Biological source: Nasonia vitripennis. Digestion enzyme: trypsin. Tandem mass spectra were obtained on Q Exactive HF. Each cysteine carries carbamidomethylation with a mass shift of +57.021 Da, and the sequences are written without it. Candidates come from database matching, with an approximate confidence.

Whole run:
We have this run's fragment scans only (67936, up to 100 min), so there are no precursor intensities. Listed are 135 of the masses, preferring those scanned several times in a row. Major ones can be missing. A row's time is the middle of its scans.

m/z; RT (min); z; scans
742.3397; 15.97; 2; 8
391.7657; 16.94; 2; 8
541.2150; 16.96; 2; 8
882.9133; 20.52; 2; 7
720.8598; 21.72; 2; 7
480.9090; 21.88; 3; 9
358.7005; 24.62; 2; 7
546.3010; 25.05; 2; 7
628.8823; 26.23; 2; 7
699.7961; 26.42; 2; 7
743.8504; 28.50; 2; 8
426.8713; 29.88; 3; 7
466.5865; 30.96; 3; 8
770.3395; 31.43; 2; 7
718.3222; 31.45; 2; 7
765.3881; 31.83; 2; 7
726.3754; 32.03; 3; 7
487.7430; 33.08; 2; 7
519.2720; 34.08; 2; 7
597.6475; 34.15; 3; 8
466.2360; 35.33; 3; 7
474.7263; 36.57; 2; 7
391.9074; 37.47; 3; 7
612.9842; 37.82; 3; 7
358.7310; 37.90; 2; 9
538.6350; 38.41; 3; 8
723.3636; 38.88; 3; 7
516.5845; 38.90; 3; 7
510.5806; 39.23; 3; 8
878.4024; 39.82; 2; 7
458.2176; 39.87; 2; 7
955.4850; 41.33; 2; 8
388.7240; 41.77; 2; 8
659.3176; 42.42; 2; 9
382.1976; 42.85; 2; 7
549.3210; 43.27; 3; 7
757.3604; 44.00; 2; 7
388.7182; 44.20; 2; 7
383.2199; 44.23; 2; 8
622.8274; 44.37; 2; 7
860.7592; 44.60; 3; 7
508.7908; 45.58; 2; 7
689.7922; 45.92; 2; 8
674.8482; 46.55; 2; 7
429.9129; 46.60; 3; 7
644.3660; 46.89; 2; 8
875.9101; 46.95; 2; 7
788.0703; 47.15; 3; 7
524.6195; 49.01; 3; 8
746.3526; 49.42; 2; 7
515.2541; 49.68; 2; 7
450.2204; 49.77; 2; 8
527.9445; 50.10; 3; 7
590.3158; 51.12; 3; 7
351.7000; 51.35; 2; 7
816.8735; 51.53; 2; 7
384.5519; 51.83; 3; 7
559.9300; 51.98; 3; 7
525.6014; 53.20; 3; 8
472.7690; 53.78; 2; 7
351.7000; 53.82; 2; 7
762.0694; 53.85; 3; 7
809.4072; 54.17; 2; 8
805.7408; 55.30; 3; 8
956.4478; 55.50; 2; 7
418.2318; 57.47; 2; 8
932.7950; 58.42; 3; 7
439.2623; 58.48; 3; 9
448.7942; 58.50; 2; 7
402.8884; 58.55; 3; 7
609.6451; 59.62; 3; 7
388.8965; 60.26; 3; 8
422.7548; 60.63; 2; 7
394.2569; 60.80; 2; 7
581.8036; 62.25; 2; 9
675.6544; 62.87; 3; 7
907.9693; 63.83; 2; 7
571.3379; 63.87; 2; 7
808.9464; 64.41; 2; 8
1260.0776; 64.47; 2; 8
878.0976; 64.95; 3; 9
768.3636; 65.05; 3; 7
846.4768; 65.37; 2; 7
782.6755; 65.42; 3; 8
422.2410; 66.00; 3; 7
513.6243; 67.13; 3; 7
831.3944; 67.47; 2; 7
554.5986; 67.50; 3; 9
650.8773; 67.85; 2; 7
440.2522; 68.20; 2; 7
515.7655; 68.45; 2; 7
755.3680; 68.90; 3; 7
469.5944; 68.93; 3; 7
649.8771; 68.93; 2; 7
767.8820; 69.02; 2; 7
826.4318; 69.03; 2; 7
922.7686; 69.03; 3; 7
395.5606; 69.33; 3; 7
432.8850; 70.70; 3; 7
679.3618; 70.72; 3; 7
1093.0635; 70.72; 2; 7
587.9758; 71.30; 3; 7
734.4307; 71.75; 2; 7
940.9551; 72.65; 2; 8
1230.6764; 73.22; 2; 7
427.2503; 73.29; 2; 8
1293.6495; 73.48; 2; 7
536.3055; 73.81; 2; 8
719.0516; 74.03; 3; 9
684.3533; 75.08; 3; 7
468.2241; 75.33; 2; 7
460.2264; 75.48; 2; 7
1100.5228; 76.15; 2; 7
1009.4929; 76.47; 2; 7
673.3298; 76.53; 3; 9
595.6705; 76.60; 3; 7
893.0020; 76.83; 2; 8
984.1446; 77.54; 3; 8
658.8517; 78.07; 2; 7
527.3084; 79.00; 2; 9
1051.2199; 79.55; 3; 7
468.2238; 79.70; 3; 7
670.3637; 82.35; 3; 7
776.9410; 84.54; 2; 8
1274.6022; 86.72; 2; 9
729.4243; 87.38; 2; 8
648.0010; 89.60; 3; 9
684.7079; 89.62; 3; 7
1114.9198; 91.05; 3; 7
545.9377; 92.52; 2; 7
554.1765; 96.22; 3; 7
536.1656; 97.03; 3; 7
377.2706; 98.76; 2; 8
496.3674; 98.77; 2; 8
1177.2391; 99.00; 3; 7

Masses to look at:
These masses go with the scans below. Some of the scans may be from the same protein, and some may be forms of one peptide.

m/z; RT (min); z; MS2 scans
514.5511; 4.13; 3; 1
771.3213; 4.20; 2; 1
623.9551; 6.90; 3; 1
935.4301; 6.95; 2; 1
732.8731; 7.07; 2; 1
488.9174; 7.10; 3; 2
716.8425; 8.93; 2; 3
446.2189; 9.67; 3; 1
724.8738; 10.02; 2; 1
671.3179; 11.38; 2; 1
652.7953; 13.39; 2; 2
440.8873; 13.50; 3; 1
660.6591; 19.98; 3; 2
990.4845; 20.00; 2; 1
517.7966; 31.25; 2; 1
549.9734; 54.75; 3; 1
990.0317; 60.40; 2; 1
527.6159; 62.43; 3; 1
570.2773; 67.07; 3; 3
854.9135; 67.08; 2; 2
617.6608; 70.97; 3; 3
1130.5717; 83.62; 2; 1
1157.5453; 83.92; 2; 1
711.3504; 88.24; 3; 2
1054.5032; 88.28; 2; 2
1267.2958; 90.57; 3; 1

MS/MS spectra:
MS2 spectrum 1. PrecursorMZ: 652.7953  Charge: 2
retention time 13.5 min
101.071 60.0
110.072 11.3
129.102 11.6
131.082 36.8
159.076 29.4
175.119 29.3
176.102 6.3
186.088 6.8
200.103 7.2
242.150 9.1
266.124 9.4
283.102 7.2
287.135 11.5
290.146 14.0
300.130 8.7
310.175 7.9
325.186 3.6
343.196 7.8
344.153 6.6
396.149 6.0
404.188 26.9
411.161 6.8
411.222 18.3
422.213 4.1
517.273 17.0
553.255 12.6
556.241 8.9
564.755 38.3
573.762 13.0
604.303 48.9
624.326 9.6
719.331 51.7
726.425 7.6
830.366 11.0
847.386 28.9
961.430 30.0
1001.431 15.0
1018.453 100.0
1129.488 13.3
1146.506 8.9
Peak annotations: 175.12 [y1 +R], 290.15 [y2 +D], 404.19 [y3 +N], 517.27 [y4 +L], 604.30 [y5 +S], 719.33 [y6 +D], 847.39 [y7 +Q], 961.43 [y8 +N], 1018.45 [y9 +G], 1146.51 [y10 +Q], 573.76 [y10++], 159.08 [b2 +SA], 287.14 [b3 +Q], 344.15 [b4 +G], 830.37 [y7-NH3], 1001.43 [y9-NH3], 1129.49 [y10-NH3], 564.76 [y10-H2O++], 131.08 [a2], 186.09 [int(QG)], 200.10 [int(AQ)], 300.13 [int(QGN)], 101.07 [imm. Q]
Likeliest peptide: SAQGNQDSLNDR (99%)
Source protein: RRM domain-containing protein (100120768, A0A7M7LRB5)

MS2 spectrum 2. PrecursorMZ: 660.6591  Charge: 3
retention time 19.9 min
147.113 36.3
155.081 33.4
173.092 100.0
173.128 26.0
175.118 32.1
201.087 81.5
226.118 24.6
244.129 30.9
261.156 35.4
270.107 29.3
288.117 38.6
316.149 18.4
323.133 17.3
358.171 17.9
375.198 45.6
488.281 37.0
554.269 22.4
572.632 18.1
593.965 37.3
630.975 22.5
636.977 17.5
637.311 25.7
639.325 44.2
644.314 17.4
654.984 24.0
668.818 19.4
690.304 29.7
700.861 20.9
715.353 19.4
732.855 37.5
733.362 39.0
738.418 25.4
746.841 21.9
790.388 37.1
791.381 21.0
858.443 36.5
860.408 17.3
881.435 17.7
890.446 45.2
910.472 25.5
Peak annotations: 147.11 [y1 +K], 261.16 [y2 +N], 375.20 [y3 +N], 488.28 [y4 +I], 738.42 [y6 +HI], 910.47 [y8 +GD], 668.82 [y12++], 790.39 [y14++ +DK], 890.45 [y16++ +SL], 593.97 [y16+++], 636.98 [y17+++ +E], 201.09 [b2 +AE], 288.12 [b3 +S], 644.31 [b6 +LDK], 715.35 [b7 +A], 690.30 [b13++], 746.84 [b14++ +I], 860.41 [b16++ +IN], 244.13 [y2-NH3], 358.17 [y3-NH3], 858.44 [y16-CH4SO++], 881.44 [y16-H2O++], 270.11 [b3-H2O], 173.09 [a2], 639.33 [p-CH4SO+++], 654.98 [p-NH3+++], 316.15 [int(SLD)], 637.31 [y17+++ M+1]
Likeliest peptide: AESLDKAM(ox)AHGDHIINNK (99%)
Source protein: RRM domain-containing protein (100120768, A0A7M7LRB5)

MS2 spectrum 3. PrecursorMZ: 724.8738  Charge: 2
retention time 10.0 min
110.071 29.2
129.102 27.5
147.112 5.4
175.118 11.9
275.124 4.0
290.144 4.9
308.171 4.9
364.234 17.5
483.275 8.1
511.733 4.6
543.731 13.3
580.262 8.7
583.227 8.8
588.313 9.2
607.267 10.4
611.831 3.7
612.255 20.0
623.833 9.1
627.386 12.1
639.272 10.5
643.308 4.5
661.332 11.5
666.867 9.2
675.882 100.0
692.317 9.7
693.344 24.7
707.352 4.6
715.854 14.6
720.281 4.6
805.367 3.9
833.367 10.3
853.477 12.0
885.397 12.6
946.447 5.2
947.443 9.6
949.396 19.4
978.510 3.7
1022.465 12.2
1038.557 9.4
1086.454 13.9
Peak annotations: 147.11 [y1 +K], 1038.56 [y9], 588.31 [y10++ +H], 623.83 [y11++ +A], 583.23 [b6], 720.28 [b7 +H], 833.37 [b8 +I], 946.45 [b9 +I], 129.10 [y1-H2O], 643.31 [b12-NH3++], 805.37 [a8], 715.85 [p-H2O++], 110.07 [imm. H]
Likeliest peptide: AMAHGDHIINNKK (99%)
Source protein: RRM domain-containing protein (100120768, A0A7M7LRB5)

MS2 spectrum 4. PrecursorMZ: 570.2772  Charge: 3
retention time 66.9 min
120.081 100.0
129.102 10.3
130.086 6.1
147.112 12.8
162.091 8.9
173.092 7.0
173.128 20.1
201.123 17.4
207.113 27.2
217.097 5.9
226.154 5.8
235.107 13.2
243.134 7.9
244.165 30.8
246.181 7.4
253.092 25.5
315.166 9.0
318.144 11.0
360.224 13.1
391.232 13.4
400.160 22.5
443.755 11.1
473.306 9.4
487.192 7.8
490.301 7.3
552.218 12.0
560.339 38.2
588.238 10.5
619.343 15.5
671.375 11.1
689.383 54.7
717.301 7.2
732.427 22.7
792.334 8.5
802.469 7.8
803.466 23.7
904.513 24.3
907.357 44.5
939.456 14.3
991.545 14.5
Peak annotations: 147.11 [y1 +K], 246.18 [y2 +V], 360.22 [y3 +N], 473.31 [y4 +I], 560.34 [y5 +S], 689.38 [y6 +E], 802.47 [y7 +I], 253.09 [b2 +DH], 400.16 [b3 +F], 487.19 [b4 +S], 588.24 [b5 +T], 792.33 [b7 +FG], 907.36 [b8 +D], 129.10 [y1-H2O], 130.09 [y1-NH3], 671.38 [y6-H2O], 717.30 [b6-H2O], 173.13 [int(SI-CO)], 201.12 [int(SI)], 207.11 [int(FS-CO)], 217.10 [int(FS-H2O)], 235.11 [int(FS)], 243.13 [int(IE)], 315.17 [int(SIN)], 120.08 [imm. F]
Likeliest peptide: DHFSTFGDIESINVK (99%)
Source protein: RRM domain-containing protein (100120768, A0A7M7LRB5)

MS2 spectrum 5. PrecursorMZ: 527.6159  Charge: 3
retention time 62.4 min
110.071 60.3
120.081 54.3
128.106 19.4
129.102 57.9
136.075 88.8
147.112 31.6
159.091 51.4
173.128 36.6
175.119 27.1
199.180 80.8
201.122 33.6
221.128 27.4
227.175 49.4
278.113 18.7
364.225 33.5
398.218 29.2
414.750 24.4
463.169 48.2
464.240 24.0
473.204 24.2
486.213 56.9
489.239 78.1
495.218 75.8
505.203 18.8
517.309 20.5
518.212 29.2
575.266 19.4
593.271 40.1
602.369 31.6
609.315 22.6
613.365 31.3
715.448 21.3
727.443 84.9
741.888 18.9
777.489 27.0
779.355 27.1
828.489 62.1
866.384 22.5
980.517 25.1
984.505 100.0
Peak annotations: 147.11 [y1 +K], 464.24 [y4 +TTD], 593.27 [y5 +E], 779.36 [y6 +W], 866.38 [y7 +S], 602.37 [b6], 715.45 [b7 +L], 129.10 [y1-H2O], 575.27 [y5-H2O], 120.08 [imm. F], 159.09 [imm. W]
Likeliest peptide: KLFVGGLSWETTDK (90%)
Source protein: RRM domain-containing protein (100120768, A0A7M7LRB5)

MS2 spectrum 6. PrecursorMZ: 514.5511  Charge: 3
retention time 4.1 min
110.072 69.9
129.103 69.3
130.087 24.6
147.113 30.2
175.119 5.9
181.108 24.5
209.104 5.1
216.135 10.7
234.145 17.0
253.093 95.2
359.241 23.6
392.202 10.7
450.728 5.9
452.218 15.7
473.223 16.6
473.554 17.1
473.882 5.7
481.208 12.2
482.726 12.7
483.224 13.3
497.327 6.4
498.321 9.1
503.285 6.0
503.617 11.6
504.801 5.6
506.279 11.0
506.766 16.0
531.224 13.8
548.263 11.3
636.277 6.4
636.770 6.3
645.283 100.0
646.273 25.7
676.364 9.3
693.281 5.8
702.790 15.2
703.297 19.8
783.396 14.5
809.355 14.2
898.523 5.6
Peak annotations: 147.11 [y1 +K], 234.15 [y2 +S], 481.21 [y4 +CS], 693.28 [y6 +PD], 645.28 [y11++], 702.79 [y12++ +D], 253.09 [b2 +HD], 531.22 [b9++], 129.10 [y1-H2O], 130.09 [y1-NH3], 216.14 [y2-H2O], 636.28 [y11-H2O++], 636.77 [y11-NH3++], 110.07 [imm. H], 703.30 [y12++ M+1]
Likeliest peptide: HDPNDRNPDCSSK (99%)
Source protein: Transmembrane 9 superfamily member (A0A7M7H5Y5)

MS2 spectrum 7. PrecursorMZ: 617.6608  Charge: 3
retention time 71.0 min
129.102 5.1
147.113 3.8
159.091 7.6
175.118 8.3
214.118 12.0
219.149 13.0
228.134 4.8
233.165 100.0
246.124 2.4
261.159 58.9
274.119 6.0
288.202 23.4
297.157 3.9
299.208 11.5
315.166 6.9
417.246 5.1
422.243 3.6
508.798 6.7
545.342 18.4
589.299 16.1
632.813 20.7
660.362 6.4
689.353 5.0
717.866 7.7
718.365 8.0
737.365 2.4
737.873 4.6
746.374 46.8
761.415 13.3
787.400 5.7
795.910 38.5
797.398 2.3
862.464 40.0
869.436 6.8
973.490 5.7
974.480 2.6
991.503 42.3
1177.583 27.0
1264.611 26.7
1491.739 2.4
Peak annotations: 175.12 [y1 +R], 288.20 [y2 +L], 545.34 [y4 +KE], 660.36 [y5 +D], 761.42 [y6 +T], 862.46 [y7 +T], 991.50 [y8 +E], 1177.58 [y9 +W], 589.30 [y9++], 1264.61 [y10 +S], 632.81 [y10++], 689.35 [y11++ +L], 1491.74 [y13 +GG], 746.37 [y13++], 795.91 [y14++ +V], 869.44 [y15++ +F], 261.16 [b2 +LF], 417.25 [b4 +VG], 717.87 [b13++], 973.49 [y8-H2O], 974.48 [y8-NH3], 737.37 [y13-H2O++], 787.40 [y14-NH3++], 233.17 [a2], 214.12 [int(VGG)], 228.13 [int(GGL)], 246.12 [int(SW-CO)], 274.12 [int(SW)], 315.17 [int(GGLS)], 159.09 [imm. W], 718.37 [b13++ M+1]
Likeliest peptide: LFVGGLSWETTDKELR (99%)
Source protein: RRM domain-containing protein (100120768, A0A7M7LRB5)

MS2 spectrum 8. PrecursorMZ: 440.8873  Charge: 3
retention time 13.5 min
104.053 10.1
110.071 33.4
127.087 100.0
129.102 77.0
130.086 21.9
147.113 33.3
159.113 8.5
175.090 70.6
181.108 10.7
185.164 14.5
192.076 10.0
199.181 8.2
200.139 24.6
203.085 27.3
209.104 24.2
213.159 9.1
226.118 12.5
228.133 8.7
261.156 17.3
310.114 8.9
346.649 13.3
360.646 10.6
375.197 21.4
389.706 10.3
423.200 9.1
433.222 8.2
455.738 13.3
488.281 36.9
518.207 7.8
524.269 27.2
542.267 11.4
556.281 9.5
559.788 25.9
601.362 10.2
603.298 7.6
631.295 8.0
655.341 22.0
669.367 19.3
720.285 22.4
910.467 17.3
Relative to scan 3, the neutral mass is about 128.09 Da lighter. Recurring here: scan 3's b7 and y1. Shifted by that mass, divided by the ion's charge: that scan's y9 to 910.47 (y8 here), y10++ to 524.27 (y9++ here), y11++ to 559.79 (y10++ here).
Peak annotations: 147.11 [y1 +K], 261.16 [y2 +N], 375.20 [y3 +N], 488.28 [y4 +I], 601.36 [y5 +I], 910.47 [y8 +GDH], 455.74 [y8++], 524.27 [y9++ +H], 559.79 [y10++ +A], 203.09 [b2 +AM], 720.29 [b7], 360.65 [b7++], 129.10 [y1-H2O], 130.09 [y1-NH3], 175.09 [a2], 181.11 [int(AH-CO)], 200.14 [int(IN-CO)], 209.10 [int(AH)], 228.13 [int(IN)], 310.11 [int(HGD)], 423.20 [int(GDHI)], 104.05 [imm. M], 110.07 [imm. H]
Likeliest peptide: AMAHGDHIINNK (99%)
Source protein: RRM domain-containing protein (100120768, A0A7M7LRB5)

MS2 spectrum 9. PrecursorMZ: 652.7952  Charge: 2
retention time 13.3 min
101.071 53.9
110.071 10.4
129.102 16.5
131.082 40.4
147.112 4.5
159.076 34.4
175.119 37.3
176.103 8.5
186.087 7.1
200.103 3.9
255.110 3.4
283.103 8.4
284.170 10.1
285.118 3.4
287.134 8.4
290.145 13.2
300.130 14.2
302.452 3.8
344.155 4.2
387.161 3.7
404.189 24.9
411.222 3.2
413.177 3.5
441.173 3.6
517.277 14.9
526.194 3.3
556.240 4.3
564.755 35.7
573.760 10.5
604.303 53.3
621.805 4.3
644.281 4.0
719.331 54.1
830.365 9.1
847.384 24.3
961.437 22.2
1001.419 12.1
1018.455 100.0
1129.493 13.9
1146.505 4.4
Same precursor as scan 1 and at about the same time. Recurring here: scan 1's y4, y5, y6, y7, y8, y9, y10 and y10++.
Peak annotations: 175.12 [y1 +R], 290.15 [y2 +D], 404.19 [y3 +N], 517.28 [y4 +L], 604.30 [y5 +S], 719.33 [y6 +D], 847.38 [y7 +Q], 961.44 [y8 +N], 1018.46 [y9 +G], 1146.51 [y10 +Q], 573.76 [y10++], 159.08 [b2 +SA], 287.13 [b3 +Q], 344.16 [b4 +G], 387.16 [y3-NH3], 830.37 [y7-NH3], 1001.42 [y9-NH3], 1129.49 [y10-NH3], 564.76 [y10-H2O++], 441.17 [b5-NH3], 131.08 [a2], 644.28 [p-NH3++], 186.09 [int(QG)], 200.10 [int(AQ)], 300.13 [int(QGN)], 101.07 [imm. Q]
Likeliest peptide: SAQGNQDSLNDR (99%)
Source protein: RRM domain-containing protein (100120768, A0A7M7LRB5)

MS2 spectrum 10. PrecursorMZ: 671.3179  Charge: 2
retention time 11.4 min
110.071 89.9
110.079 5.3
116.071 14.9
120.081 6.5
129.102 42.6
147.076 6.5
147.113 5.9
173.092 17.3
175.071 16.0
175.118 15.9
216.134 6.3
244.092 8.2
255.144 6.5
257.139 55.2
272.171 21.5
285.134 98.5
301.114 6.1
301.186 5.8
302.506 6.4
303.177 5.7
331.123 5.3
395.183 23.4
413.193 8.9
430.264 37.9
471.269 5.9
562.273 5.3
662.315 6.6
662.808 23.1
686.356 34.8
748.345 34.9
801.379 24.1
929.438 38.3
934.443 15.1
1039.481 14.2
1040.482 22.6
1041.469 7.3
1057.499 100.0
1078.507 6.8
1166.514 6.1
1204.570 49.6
Peak annotations: 175.12 [y1 +R], 272.17 [y2 +P], 471.27 [y4 +AQ], 686.36 [y6 +SQ], 801.38 [y7 +D], 929.44 [y8 +Q], 1057.50 [y9 +Q], 1204.57 [y10 +F], 285.13 [b2 +HF], 413.19 [b3 +Q], 255.14 [y2-NH3], 1039.48 [y9-H2O], 1040.48 [y9-NH3], 395.18 [b3-H2O], 257.14 [a2], 662.32 [p-H2O++], 662.81 [p-NH3++], 244.09 [int(QD)], 331.12 [int(QDS)], 110.07 [imm. H], 120.08 [imm. F]
Likeliest peptide: HFQQDSQAQPR (99%)
Source protein: RRM domain-containing protein (100120768, A0A7M7LRB5)

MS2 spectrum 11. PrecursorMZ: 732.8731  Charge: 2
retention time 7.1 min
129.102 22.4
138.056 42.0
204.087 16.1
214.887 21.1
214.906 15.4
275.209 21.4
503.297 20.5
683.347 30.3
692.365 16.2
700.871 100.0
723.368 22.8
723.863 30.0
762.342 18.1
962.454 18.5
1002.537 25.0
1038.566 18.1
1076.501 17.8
Peak annotations: 275.21 [y2 +KK], 503.30 [y4 +NN], 1038.57 [y9], 962.45 [b9], 1076.50 [b10 +N], 129.10 [y1-H2O], 700.87 [p-CH4SO++], 723.86 [p-H2O++]
Likeliest peptide: AM(ox)AHGDHIINNKK (90%)
Source protein: RRM domain-containing protein (100120768, A0A7M7LRB5)

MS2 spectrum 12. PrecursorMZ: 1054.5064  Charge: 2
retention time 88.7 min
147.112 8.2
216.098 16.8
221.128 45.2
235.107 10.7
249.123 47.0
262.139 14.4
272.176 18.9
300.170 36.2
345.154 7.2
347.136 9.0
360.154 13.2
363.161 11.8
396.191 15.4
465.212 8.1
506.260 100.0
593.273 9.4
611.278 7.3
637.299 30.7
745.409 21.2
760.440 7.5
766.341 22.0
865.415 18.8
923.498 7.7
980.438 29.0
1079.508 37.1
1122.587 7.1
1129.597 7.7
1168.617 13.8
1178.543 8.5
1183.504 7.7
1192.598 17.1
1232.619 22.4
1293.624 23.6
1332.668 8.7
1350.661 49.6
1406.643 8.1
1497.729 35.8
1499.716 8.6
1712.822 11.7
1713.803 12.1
Peak annotations: 147.11 [y1 +K], 262.14 [y2 +D], 506.26 [y4 +PF], 637.30 [y5 +M], 766.34 [y6 +E], 865.42 [y7 +V], 980.44 [y8 +D], 1079.51 [y9 +V], 1192.60 [y10 +I], 1293.62 [y11 +T], 1350.66 [y12 +G], 1497.73 [y13 +F], 1712.82 [y15 +SQ], 249.12 [b2 +TF], 396.19 [b3 +F], 611.28 [b5 +SQ], 465.21 [b4-H2O], 593.27 [b5-H2O], 221.13 [a2], 216.10 [int(SQ)], 235.11 [int(FS)], 360.15 [int(PFD)]
Likeliest peptide: TFFSQFGTIVDVEMPFDK (99%)
Source protein: RRM domain-containing protein (100120768, A0A7M7LRB5)

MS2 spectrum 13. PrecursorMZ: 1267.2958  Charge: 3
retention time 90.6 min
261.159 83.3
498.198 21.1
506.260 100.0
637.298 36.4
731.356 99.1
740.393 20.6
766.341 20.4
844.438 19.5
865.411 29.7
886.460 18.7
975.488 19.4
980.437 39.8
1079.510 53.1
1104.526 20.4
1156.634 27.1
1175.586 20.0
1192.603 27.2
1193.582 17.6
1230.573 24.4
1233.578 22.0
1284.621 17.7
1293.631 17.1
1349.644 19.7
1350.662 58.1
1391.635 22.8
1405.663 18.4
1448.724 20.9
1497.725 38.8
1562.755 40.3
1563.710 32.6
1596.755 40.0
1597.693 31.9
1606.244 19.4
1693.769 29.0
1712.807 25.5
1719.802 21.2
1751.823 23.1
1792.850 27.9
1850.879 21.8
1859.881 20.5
Peak annotations: 506.26 [y4], 637.30 [y5 +M], 766.34 [y6 +E], 865.41 [y7 +V], 980.44 [y8 +D], 1079.51 [y9 +V], 1293.63 [y11 +TI], 1350.66 [y12 +G], 1497.73 [y13 +F], 1712.81 [y15 +SQ], 1859.88 [y16 +F], 1606.24 [y28++], 1719.80 [y31++ +GGL], 261.16 [b2 +IF], 1562.76 [b15], 886.46 [b9-H2O]
Likeliest peptide: IFVGGLSTELSDDDIKTFFSQFGTIVDVEMPFDK as its M+2 isotope (90%)
Source protein: RRM domain-containing protein (100120768, A0A7M7LRB5)

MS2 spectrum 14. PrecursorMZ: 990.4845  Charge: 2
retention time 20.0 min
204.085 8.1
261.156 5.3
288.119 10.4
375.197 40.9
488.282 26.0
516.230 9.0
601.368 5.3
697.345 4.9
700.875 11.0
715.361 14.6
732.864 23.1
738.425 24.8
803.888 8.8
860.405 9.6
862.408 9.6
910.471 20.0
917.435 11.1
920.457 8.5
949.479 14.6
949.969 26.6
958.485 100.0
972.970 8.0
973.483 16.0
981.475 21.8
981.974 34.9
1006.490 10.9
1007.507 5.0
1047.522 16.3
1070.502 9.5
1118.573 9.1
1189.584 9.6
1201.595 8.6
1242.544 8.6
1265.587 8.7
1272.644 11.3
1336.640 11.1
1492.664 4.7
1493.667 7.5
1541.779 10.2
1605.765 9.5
Same neutral mass as scan 2, at another charge and at about the same time. The peaks in common include scan 2's b3, b7, b16++, y2, y3, y4, y6 and y8.
Peak annotations: 261.16 [y2 +NK], 375.20 [y3 +N], 488.28 [y4 +I], 601.37 [y5 +I], 738.43 [y6 +H], 910.47 [y8 +GD], 1047.52 [y9 +H], 1118.57 [y10 +A], 1265.59 [y11 +M(ox)], 1336.64 [y12 +A], 732.86 [y13++ +K], 288.12 [b3 +AES], 516.23 [b5 +LD], 715.36 [b7 +KA], 862.41 [b8 +M(ox)], 1070.50 [b10 +AH], 1242.54 [b12 +GD], 1492.66 [b14 +HI], 1605.77 [b15 +I], 860.41 [b16++ +N], 917.44 [b17++ +N], 1272.64 [y12-CH4SO], 700.88 [y13-CH4SO++], 697.35 [b7-H2O], 1006.49 [b10-CH4SO], 1541.78 [b15-CH4SO], 958.49 [p-CH4SO++], 981.48 [p-H2O++], 981.97 [p-NH3++], 1493.67 [b14 M+1]
Likeliest peptide: AESLDKAM(ox)AHGDHIINNK (99%)
Source protein: RRM domain-containing protein (100120768, A0A7M7LRB5)

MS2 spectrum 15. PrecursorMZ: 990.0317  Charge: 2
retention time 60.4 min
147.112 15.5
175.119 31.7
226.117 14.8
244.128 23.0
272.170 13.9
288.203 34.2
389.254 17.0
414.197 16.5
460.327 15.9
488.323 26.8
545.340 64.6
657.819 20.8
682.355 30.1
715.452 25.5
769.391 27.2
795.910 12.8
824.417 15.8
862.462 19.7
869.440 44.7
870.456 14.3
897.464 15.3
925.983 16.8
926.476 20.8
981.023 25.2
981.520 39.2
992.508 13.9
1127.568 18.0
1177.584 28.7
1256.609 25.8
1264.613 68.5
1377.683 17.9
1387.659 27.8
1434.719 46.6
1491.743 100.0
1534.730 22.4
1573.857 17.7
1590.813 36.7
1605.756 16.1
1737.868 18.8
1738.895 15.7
Relative to scan 7, this peptide measures about 128.09 Da heavier. Recurring here: that scan's y1, y2, y7, y9, y10, y13, y14++ and y15++. Shifted by that mass: that scan's b2 to 389.25 (b3 here), b4 to 545.34 (b5 here).
Peak annotations: 175.12 [y1 +R], 288.20 [y2 +L], 862.46 [y7], 1177.58 [y9 +WE], 1264.61 [y10 +S], 1491.74 [y13 +GGL], 1590.81 [y14 +V], 795.91 [y14++], 1737.87 [y15 +F], 869.44 [y15++], 925.98 [y16++ +L], 389.25 [b3 +KLF], 488.32 [b4 +V], 545.34 [b5 +G], 715.45 [b7 +GL], 1434.72 [b13], 460.33 [a4], 981.02 [p-H2O++], 981.52 [p-NH3++], 244.13 [int(DK)]
Likeliest peptide: KLFVGGLSWETTDKELR (99%)
Source protein: RRM domain-containing protein (100120768, A0A7M7LRB5)

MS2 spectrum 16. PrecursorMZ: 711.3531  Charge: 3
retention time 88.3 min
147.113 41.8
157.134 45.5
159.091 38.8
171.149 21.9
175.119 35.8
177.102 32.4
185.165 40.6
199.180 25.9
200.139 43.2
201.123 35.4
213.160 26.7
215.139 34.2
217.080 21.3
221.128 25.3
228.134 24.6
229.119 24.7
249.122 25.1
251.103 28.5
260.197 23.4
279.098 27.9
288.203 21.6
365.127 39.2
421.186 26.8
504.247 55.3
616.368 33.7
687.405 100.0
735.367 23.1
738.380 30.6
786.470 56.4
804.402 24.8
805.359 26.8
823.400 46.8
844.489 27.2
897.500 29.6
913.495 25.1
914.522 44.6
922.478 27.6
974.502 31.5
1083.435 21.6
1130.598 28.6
Peak annotations: 147.11 [y1 +K], 260.20 [y2 +L], 616.37 [y5 +NEL], 687.41 [y6 +A], 786.47 [y7 +V], 914.52 [y8 +Q], 1130.60 [y10 +SE], 365.13 [b3 +GFC], 897.50 [y8-NH3], 177.10 [a2]
Likeliest peptide: GFCFITFESEQVANELLK (90%)
Source protein: RRM domain-containing protein (100120768, A0A7M7LRB5)

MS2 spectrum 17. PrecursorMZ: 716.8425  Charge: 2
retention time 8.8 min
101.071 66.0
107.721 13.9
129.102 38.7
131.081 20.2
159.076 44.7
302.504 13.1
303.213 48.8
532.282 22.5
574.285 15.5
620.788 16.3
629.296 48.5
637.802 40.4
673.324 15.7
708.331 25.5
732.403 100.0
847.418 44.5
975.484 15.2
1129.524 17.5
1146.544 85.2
Compared with scan 1, the neutral mass is about 128.09 Da heavier. Shared peaks include scan 1's b2. Shifted by that mass: that scan's y1 to 303.21 (y2 here), y3 to 532.28 (y4 here), y5 to 732.40 (y6 here), y6 to 847.42 (y7 here), y7 to 975.48 (y8 here).
Peak annotations: 303.21 [y2 +RK], 532.28 [y4 +ND], 732.40 [y6 +SL], 847.42 [y7 +D], 975.48 [y8 +Q], 1146.54 [y10 +GN], 637.80 [y11++ +Q], 673.32 [y12++ +A], 159.08 [b2 +SA], 129.10 [y1-H2O], 1129.52 [y10-NH3], 629.30 [y11-NH3++], 131.08 [a2], 708.33 [p-NH3++], 101.07 [imm. Q]
Likeliest peptide: SAQGNQDSLNDRK (99%)
Source protein: RRM domain-containing protein (100120768, A0A7M7LRB5)

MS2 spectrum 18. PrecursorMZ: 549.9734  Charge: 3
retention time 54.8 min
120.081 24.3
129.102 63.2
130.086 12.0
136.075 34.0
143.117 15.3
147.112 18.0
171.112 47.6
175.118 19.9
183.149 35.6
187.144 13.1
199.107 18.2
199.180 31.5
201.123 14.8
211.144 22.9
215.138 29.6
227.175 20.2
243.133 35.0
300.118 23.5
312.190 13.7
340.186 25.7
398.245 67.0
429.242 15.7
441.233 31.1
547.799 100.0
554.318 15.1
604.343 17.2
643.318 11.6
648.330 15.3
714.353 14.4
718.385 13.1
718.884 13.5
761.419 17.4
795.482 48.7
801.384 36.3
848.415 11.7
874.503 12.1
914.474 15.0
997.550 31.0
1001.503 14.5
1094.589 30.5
Peak annotations: 147.11 [y1 +K], 429.24 [y4 +PGQ], 795.48 [y7 +PLR], 398.25 [y7++], 997.55 [y9 +SD], 1094.59 [y10 +P], 547.80 [y10++], 604.34 [y11++ +I], 199.11 [b2 +TP], 312.19 [b3 +L], 441.23 [b4 +E], 554.32 [b5 +I], 129.10 [y1-H2O], 130.09 [y1-NH3], 171.11 [a2], 183.15 [int(PL-CO)], 211.14 [int(PL)], 215.14 [int(LE-CO)], 243.13 [int(LE)], 300.12 [int(PSD)], 340.19 [int(PLE)]
Likeliest peptide: TPLEIPSDPLRPGQK (99%)
Source protein: Transmembrane 9 superfamily member (A0A7M7H5Y5)
Further peaks fit a co-eluting peptide: VSLSATGFYR/2 at m/z 550.79, with 175.12 [y1], 643.32 [y5], 714.35 [y6], 801.38 [y7], 914.47 [y8], 1001.50 [y9]

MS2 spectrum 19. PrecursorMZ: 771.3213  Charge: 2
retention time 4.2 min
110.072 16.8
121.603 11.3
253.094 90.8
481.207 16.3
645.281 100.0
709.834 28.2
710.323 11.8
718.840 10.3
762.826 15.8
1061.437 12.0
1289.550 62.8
The same neutral mass as scan 6, at another charge and at about the same time. The peaks in common include that scan's b2, y4 and y11++.
Peak annotations: 481.21 [y4], 1289.55 [y11], 645.28 [y11++], 253.09 [b2 +HD], 1061.44 [b9], 110.07 [imm. H]
Likeliest peptide: HDPNDRNPDCSSK (60%)
Source protein: Transmembrane 9 superfamily member (A0A7M7H5Y5), if the peptide is right

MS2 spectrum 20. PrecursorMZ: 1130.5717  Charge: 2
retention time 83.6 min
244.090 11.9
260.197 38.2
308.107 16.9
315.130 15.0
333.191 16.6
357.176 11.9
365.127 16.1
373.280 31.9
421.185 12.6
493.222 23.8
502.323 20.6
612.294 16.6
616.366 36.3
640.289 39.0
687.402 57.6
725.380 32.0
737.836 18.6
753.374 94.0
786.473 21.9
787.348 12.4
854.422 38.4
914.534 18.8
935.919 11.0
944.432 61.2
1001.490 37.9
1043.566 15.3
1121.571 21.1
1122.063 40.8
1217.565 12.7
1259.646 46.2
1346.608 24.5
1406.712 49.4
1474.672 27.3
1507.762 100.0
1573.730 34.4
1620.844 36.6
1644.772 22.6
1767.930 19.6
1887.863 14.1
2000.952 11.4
Compared with scan 16, the neutral mass is about 128.09 Da heavier. Recurring here: that scan's y2, y5, y6, y7 and y8. Shifted by that mass: scan 16's b3 to 493.22 (b4 here).
Peak annotations: 260.20 [y2 +LK], 373.28 [y3 +L], 502.32 [y4 +E], 616.37 [y5 +N], 687.40 [y6 +A], 786.47 [y7 +V], 914.53 [y8 +Q], 1043.57 [y9 +E], 1259.65 [y11 +ES], 1406.71 [y12 +F], 1507.76 [y13 +T], 1620.84 [y14 +I], 1767.93 [y15 +F], 333.19 [b3 +KGF], 493.22 [b4 +C], 640.29 [b5 +F], 753.37 [b6 +I], 854.42 [b7 +T], 1001.49 [b8 +F], 1217.57 [b10 +ES], 1346.61 [b11 +E], 1474.67 [b12 +Q], 737.84 [b12++], 1573.73 [b13 +V], 1644.77 [b14 +A], 1887.86 [b16 +NE], 944.43 [b16++], 2000.95 [b17 +L], 935.92 [b16-NH3++], 612.29 [a5], 725.38 [a6], 1121.57 [p-H2O++], 1122.06 [p-NH3++], 244.09 [int(NE)], 308.11 [int(FC)], 315.13 [int(ANE)], 357.18 [int(EQV)], 365.13 [int(GFC)]
Likeliest peptide: KGFCFITFESEQVANELLK (99%)
Source protein: RRM domain-containing protein (100120768, A0A7M7LRB5)

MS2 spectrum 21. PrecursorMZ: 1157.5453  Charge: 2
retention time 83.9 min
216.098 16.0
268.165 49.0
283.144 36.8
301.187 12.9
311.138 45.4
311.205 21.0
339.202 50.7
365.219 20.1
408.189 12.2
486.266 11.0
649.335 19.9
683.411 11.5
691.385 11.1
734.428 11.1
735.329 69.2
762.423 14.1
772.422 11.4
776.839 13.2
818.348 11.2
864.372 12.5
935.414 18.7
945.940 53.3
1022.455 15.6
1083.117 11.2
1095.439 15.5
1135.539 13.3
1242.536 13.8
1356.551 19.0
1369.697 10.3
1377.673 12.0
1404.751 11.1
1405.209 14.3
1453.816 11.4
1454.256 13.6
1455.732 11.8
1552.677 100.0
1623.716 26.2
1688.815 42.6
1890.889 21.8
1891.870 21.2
Peak annotations: 408.19 [y3 +TCK], 735.33 [y6 +PTE], 864.37 [y7 +E], 935.41 [y8 +A], 1095.44 [y9 +C], 1242.54 [y10 +F], 1356.55 [y11 +N], 1552.68 [y13 +PV], 776.84 [y13++], 1623.72 [y14 +A], 1890.89 [y17 +PGL], 945.94 [y17++], 311.14 [b2 +FY], 691.39 [b6], 762.42 [b7 +A], 283.14 [a2], 734.43 [a7], 268.17 [int(LPG)], 339.20 [int(PGLA)]
Likeliest peptide: FYLPGLAPVNFCAEPTETCK (99%)
Source protein: Transmembrane 9 superfamily member (A0A7M7H5Y5)

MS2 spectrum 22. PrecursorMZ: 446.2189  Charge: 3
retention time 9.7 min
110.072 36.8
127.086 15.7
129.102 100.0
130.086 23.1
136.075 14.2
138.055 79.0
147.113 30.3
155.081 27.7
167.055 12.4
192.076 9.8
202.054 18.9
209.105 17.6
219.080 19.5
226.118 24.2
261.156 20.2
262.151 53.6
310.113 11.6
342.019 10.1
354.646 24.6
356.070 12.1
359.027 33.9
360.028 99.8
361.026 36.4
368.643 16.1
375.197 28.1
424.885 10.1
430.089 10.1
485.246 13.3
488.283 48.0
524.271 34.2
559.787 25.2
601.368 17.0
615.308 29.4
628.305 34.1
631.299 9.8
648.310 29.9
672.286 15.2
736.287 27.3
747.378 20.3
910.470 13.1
Compared with scan 8, this peptide measures about 15.99 Da heavier. Recurring here: scan 8's y1, y2, y3, y4, y5, y8, y9++ and y10++. Moved by the same mass, divided by the ion's charge: that scan's b2 to 219.08, b7 to 736.29, b7++ to 368.64.
Peak annotations: 147.11 [y1 +K], 261.16 [y2 +N], 375.20 [y3 +N], 488.28 [y4 +I], 601.37 [y5 +I], 910.47 [y8 +GDH], 524.27 [y9++ +H], 559.79 [y10++ +A], 219.08 [b2 +AM(ox)], 736.29 [b7], 368.64 [b7++], 129.10 [y1-H2O], 130.09 [y1-NH3], 155.08 [b2-CH4SO], 226.12 [b3-CH4SO], 672.29 [b7-CH4SO], 424.89 [p-CH4SO+++], 310.11 [int(HGD)], 110.07 [imm. H]
Likeliest peptide: AM(ox)AHGDHIINNK (99%)
Source protein: RRM domain-containing protein (100120768, A0A7M7LRB5)

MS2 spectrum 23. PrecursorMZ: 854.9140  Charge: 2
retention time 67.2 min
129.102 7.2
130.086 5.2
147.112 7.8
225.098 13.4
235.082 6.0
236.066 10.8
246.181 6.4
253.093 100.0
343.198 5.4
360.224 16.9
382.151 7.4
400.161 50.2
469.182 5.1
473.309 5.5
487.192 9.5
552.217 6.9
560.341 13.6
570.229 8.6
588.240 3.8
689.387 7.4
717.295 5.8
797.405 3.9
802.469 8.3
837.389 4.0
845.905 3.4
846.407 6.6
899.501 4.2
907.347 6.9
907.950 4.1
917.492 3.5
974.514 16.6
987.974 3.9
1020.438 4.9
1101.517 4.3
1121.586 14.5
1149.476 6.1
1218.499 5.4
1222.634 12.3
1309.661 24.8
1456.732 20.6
The same neutral mass as scan 4, in a different charge state and at about the same time. The peaks in common include scan 4's b8, y1, y2, y3, y4, y5, y6 and y7.
Peak annotations: 147.11 [y1 +K], 246.18 [y2 +V], 360.22 [y3 +N], 473.31 [y4 +I], 560.34 [y5 +S], 689.39 [y6 +E], 802.47 [y7 +I], 917.49 [y8 +D], 974.51 [y9 +G], 1121.59 [y10 +F], 1222.63 [y11 +T], 1309.66 [y12 +S], 1456.73 [y13 +F], 797.41 [y14++ +H], 253.09 [b2 +DH], 400.16 [b3 +F], 487.19 [b4 +S], 588.24 [b5 +T], 907.35 [b8 +FGD], 1020.44 [b9 +I], 1149.48 [b10 +E], 129.10 [y1-H2O], 130.09 [y1-NH3], 343.20 [y3-NH3], 235.08 [b2-H2O], 382.15 [b3-H2O], 469.18 [b4-H2O], 570.23 [b5-H2O], 717.30 [b6-H2O], 1218.50 [b11-H2O], 225.10 [a2], 845.91 [p-H2O++], 846.41 [p-NH3++]
Likeliest peptide: DHFSTFGDIESINVK (99%)
Source protein: RRM domain-containing protein (100120768, A0A7M7LRB5)

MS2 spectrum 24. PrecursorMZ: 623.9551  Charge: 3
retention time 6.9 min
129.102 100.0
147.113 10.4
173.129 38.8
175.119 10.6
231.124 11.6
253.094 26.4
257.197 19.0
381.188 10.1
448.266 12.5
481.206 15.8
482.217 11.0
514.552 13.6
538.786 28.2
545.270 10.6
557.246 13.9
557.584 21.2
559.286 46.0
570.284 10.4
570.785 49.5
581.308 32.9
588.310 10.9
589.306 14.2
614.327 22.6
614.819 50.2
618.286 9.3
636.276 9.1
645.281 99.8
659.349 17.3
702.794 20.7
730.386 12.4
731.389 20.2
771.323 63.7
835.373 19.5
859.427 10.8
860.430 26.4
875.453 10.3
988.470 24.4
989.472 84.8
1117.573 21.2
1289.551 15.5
Compared with scan 6, the neutral mass is about 328.21 Da heavier. Recurring here: scan 6's y1, y4, y11++ and y12++. Moved by the same mass: scan 6's b2 to 581.31 (b5 here).
Peak annotations: 147.11 [y1 +K], 481.21 [y4 +CSS], 482.22 [y8++], 1289.55 [y11 +PND], 645.28 [y11++], 702.79 [y12++ +D], 771.32 [y13++ +H], 514.55 [y13+++], 835.37 [y14++ +K], 557.25 [y14+++], 581.31 [b5], 129.10 [y1-H2O], 636.28 [y11-H2O++], 448.27 [b4-H2O], 173.13 [a2], 618.29 [p-NH3+++], 381.19 [int(KHD)], 557.58 [y14+++ M+1]
Likeliest peptide: SIKHDPNDRNPDCSSK (90%)
Source protein: Transmembrane 9 superfamily member (A0A7M7H5Y5)
Further peaks fit a co-eluting peptide: KKEEAAAAEAAR/2 at m/z 622.83, with 175.12 [y1], 257.20 [b2], 588.31 [y6], 659.35 [y7], 730.39 [y8], 859.43 [y9], 988.47 [y10]

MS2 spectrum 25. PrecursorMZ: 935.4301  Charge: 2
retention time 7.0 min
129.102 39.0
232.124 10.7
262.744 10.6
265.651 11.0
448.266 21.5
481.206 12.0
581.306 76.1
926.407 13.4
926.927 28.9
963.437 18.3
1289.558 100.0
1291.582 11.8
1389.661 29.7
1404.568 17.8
The same neutral mass as scan 24, in a different charge state and at about the same time. Shared peaks include that scan's b5, y4 and y11.
Peak annotations: 481.21 [y4], 963.44 [y8], 1289.56 [y11 +PND], 1404.57 [y12 +D], 581.31 [b5], 1389.66 [b12], 129.10 [y1-H2O], 448.27 [b4-H2O], 926.41 [p-H2O++], 926.93 [p-NH3++]
Likeliest peptide: SIKHDPNDRNPDCSSK (90%)
Source protein: Transmembrane 9 superfamily member (A0A7M7H5Y5)

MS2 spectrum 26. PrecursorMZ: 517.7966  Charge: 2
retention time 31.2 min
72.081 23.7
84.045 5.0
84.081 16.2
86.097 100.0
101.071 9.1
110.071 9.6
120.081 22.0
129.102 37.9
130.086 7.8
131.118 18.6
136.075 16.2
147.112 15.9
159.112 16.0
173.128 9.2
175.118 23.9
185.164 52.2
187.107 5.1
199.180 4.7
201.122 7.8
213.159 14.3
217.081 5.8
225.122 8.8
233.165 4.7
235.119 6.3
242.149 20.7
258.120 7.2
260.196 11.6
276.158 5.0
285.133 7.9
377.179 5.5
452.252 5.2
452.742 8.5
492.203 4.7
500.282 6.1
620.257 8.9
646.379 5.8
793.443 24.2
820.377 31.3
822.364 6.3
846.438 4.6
Peak annotations: 147.11 [y1 +K], 276.16 [y2 +E], 646.38 [y5 +LKE], 793.44 [y6 +F], 242.15 [b2 +LQ], 129.10 [y1-H2O], 130.09 [y1-NH3], 452.25 [y7-H2O++], 452.74 [y7-NH3++], 225.12 [b2-NH3], 84.05 [imm. E-H2O], 84.08 [imm. K-NH3], 86.10 [imm. L/I], 101.07 [imm. Q], 120.08 [imm. F]
Likeliest peptide: LQFLKEEK (99%)
Source protein: Transmembrane 9 superfamily member (A0A7M7H5Y5)

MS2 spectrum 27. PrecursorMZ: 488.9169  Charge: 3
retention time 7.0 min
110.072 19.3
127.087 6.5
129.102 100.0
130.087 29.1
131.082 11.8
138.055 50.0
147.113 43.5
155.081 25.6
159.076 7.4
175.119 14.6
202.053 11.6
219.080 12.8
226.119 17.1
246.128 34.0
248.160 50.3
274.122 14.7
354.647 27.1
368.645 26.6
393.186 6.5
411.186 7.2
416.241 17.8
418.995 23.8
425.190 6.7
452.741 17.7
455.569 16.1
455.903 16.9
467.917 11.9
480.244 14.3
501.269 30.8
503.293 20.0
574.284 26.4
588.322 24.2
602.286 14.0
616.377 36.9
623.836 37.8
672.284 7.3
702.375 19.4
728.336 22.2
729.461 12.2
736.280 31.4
Against scan 3, the neutral mass is about 16.00 Da heavier. The peaks in common include that scan's y1, y10++ and y11++. Moved by the same mass: that scan's b7 to 736.28.
Peak annotations: 147.11 [y1 +K], 503.29 [y4 +NNK], 616.38 [y5 +I], 729.46 [y6 +I], 588.32 [y10++], 623.84 [y11++ +A], 219.08 [b2 +AM(ox)], 736.28 [b7], 368.65 [b7++], 425.19 [b8++ +I], 129.10 [y1-H2O], 130.09 [y1-NH3], 155.08 [b2-CH4SO], 226.12 [b3-CH4SO], 672.28 [b7-CH4SO], 110.07 [imm. H]
Likeliest peptide: AM(ox)AHGDHIINNKK (99%)
Source protein: RRM domain-containing protein (100120768, A0A7M7LRB5)

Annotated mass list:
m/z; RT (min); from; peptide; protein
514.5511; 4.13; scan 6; HDPNDRNPDCSSK; Transmembrane 9 superfamily member (A0A7M7H5Y5)
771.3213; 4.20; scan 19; HDPNDRNPDCSSK (uncertain); Transmembrane 9 superfamily member (A0A7M7H5Y5), if the peptide is right
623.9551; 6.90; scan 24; SIKHDPNDRNPDCSSK; Transmembrane 9 superfamily member (A0A7M7H5Y5)
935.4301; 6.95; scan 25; SIKHDPNDRNPDCSSK; Transmembrane 9 superfamily member (A0A7M7H5Y5)
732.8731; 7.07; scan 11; AM(ox)AHGDHIINNKK; RRM domain-containing protein (A0A7M7LRB5)
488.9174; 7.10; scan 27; AM(ox)AHGDHIINNKK; RRM domain-containing protein (A0A7M7LRB5)
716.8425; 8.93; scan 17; SAQGNQDSLNDRK; RRM domain-containing protein (A0A7M7LRB5)
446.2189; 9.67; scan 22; AM(ox)AHGDHIINNK; RRM domain-containing protein (A0A7M7LRB5)
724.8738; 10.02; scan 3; AMAHGDHIINNKK; RRM domain-containing protein (A0A7M7LRB5)
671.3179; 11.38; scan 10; HFQQDSQAQPR; RRM domain-containing protein (A0A7M7LRB5)
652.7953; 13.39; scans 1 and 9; SAQGNQDSLNDR; RRM domain-containing protein (A0A7M7LRB5)
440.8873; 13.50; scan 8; AMAHGDHIINNK; RRM domain-containing protein (A0A7M7LRB5)
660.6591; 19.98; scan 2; AESLDKAM(ox)AHGDHIINNK; RRM domain-containing protein (A0A7M7LRB5)
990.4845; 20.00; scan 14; AESLDKAM(ox)AHGDHIINNK; RRM domain-containing protein (A0A7M7LRB5)
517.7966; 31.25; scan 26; LQFLKEEK; Transmembrane 9 superfamily member (A0A7M7H5Y5)
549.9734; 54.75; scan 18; TPLEIPSDPLRPGQK; Transmembrane 9 superfamily member (A0A7M7H5Y5)
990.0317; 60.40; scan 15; KLFVGGLSWETTDKELR; RRM domain-containing protein (A0A7M7LRB5)
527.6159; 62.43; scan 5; KLFVGGLSWETTDK; RRM domain-containing protein (A0A7M7LRB5)
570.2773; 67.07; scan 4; DHFSTFGDIESINVK; RRM domain-containing protein (A0A7M7LRB5)
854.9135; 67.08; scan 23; DHFSTFGDIESINVK; RRM domain-containing protein (A0A7M7LRB5)
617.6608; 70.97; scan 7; LFVGGLSWETTDKELR; RRM domain-containing protein (A0A7M7LRB5)
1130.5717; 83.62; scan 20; KGFCFITFESEQVANELLK; RRM domain-containing protein (A0A7M7LRB5)
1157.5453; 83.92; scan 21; FYLPGLAPVNFCAEPTETCK; Transmembrane 9 superfamily member (A0A7M7H5Y5)
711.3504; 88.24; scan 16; GFCFITFESEQVANELLK; RRM domain-containing protein (A0A7M7LRB5)
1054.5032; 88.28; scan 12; TFFSQFGTIVDVEMPFDK; RRM domain-containing protein (A0A7M7LRB5)
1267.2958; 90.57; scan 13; IFVGGLSTELSDDDIKTFFSQFGTIVDVEMPFDK as its M+2 isotope; RRM domain-containing protein (A0A7M7LRB5)

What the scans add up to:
- Scans 1, 2, 3, 4, 5, 7, 8, 9, 10, 11, 12, 13, 14, 15, 16, 17, 20, 22, 23 and 27: 14 peptides of RRM domain-containing protein (100120768, A0A7M7LRB5). These scans cover residues 45-88, 107-125, 138-171, 177-195 and 334-344 of its 358 residues.
- Scans 6, 18, 21, 24, 25 and 26: 5 peptides of Transmembrane 9 superfamily member (A0A7M7H5Y5). These scans cover residues 21-40, 95-102 and 231-261 of its 664 residues. Scan 19 may belong here too.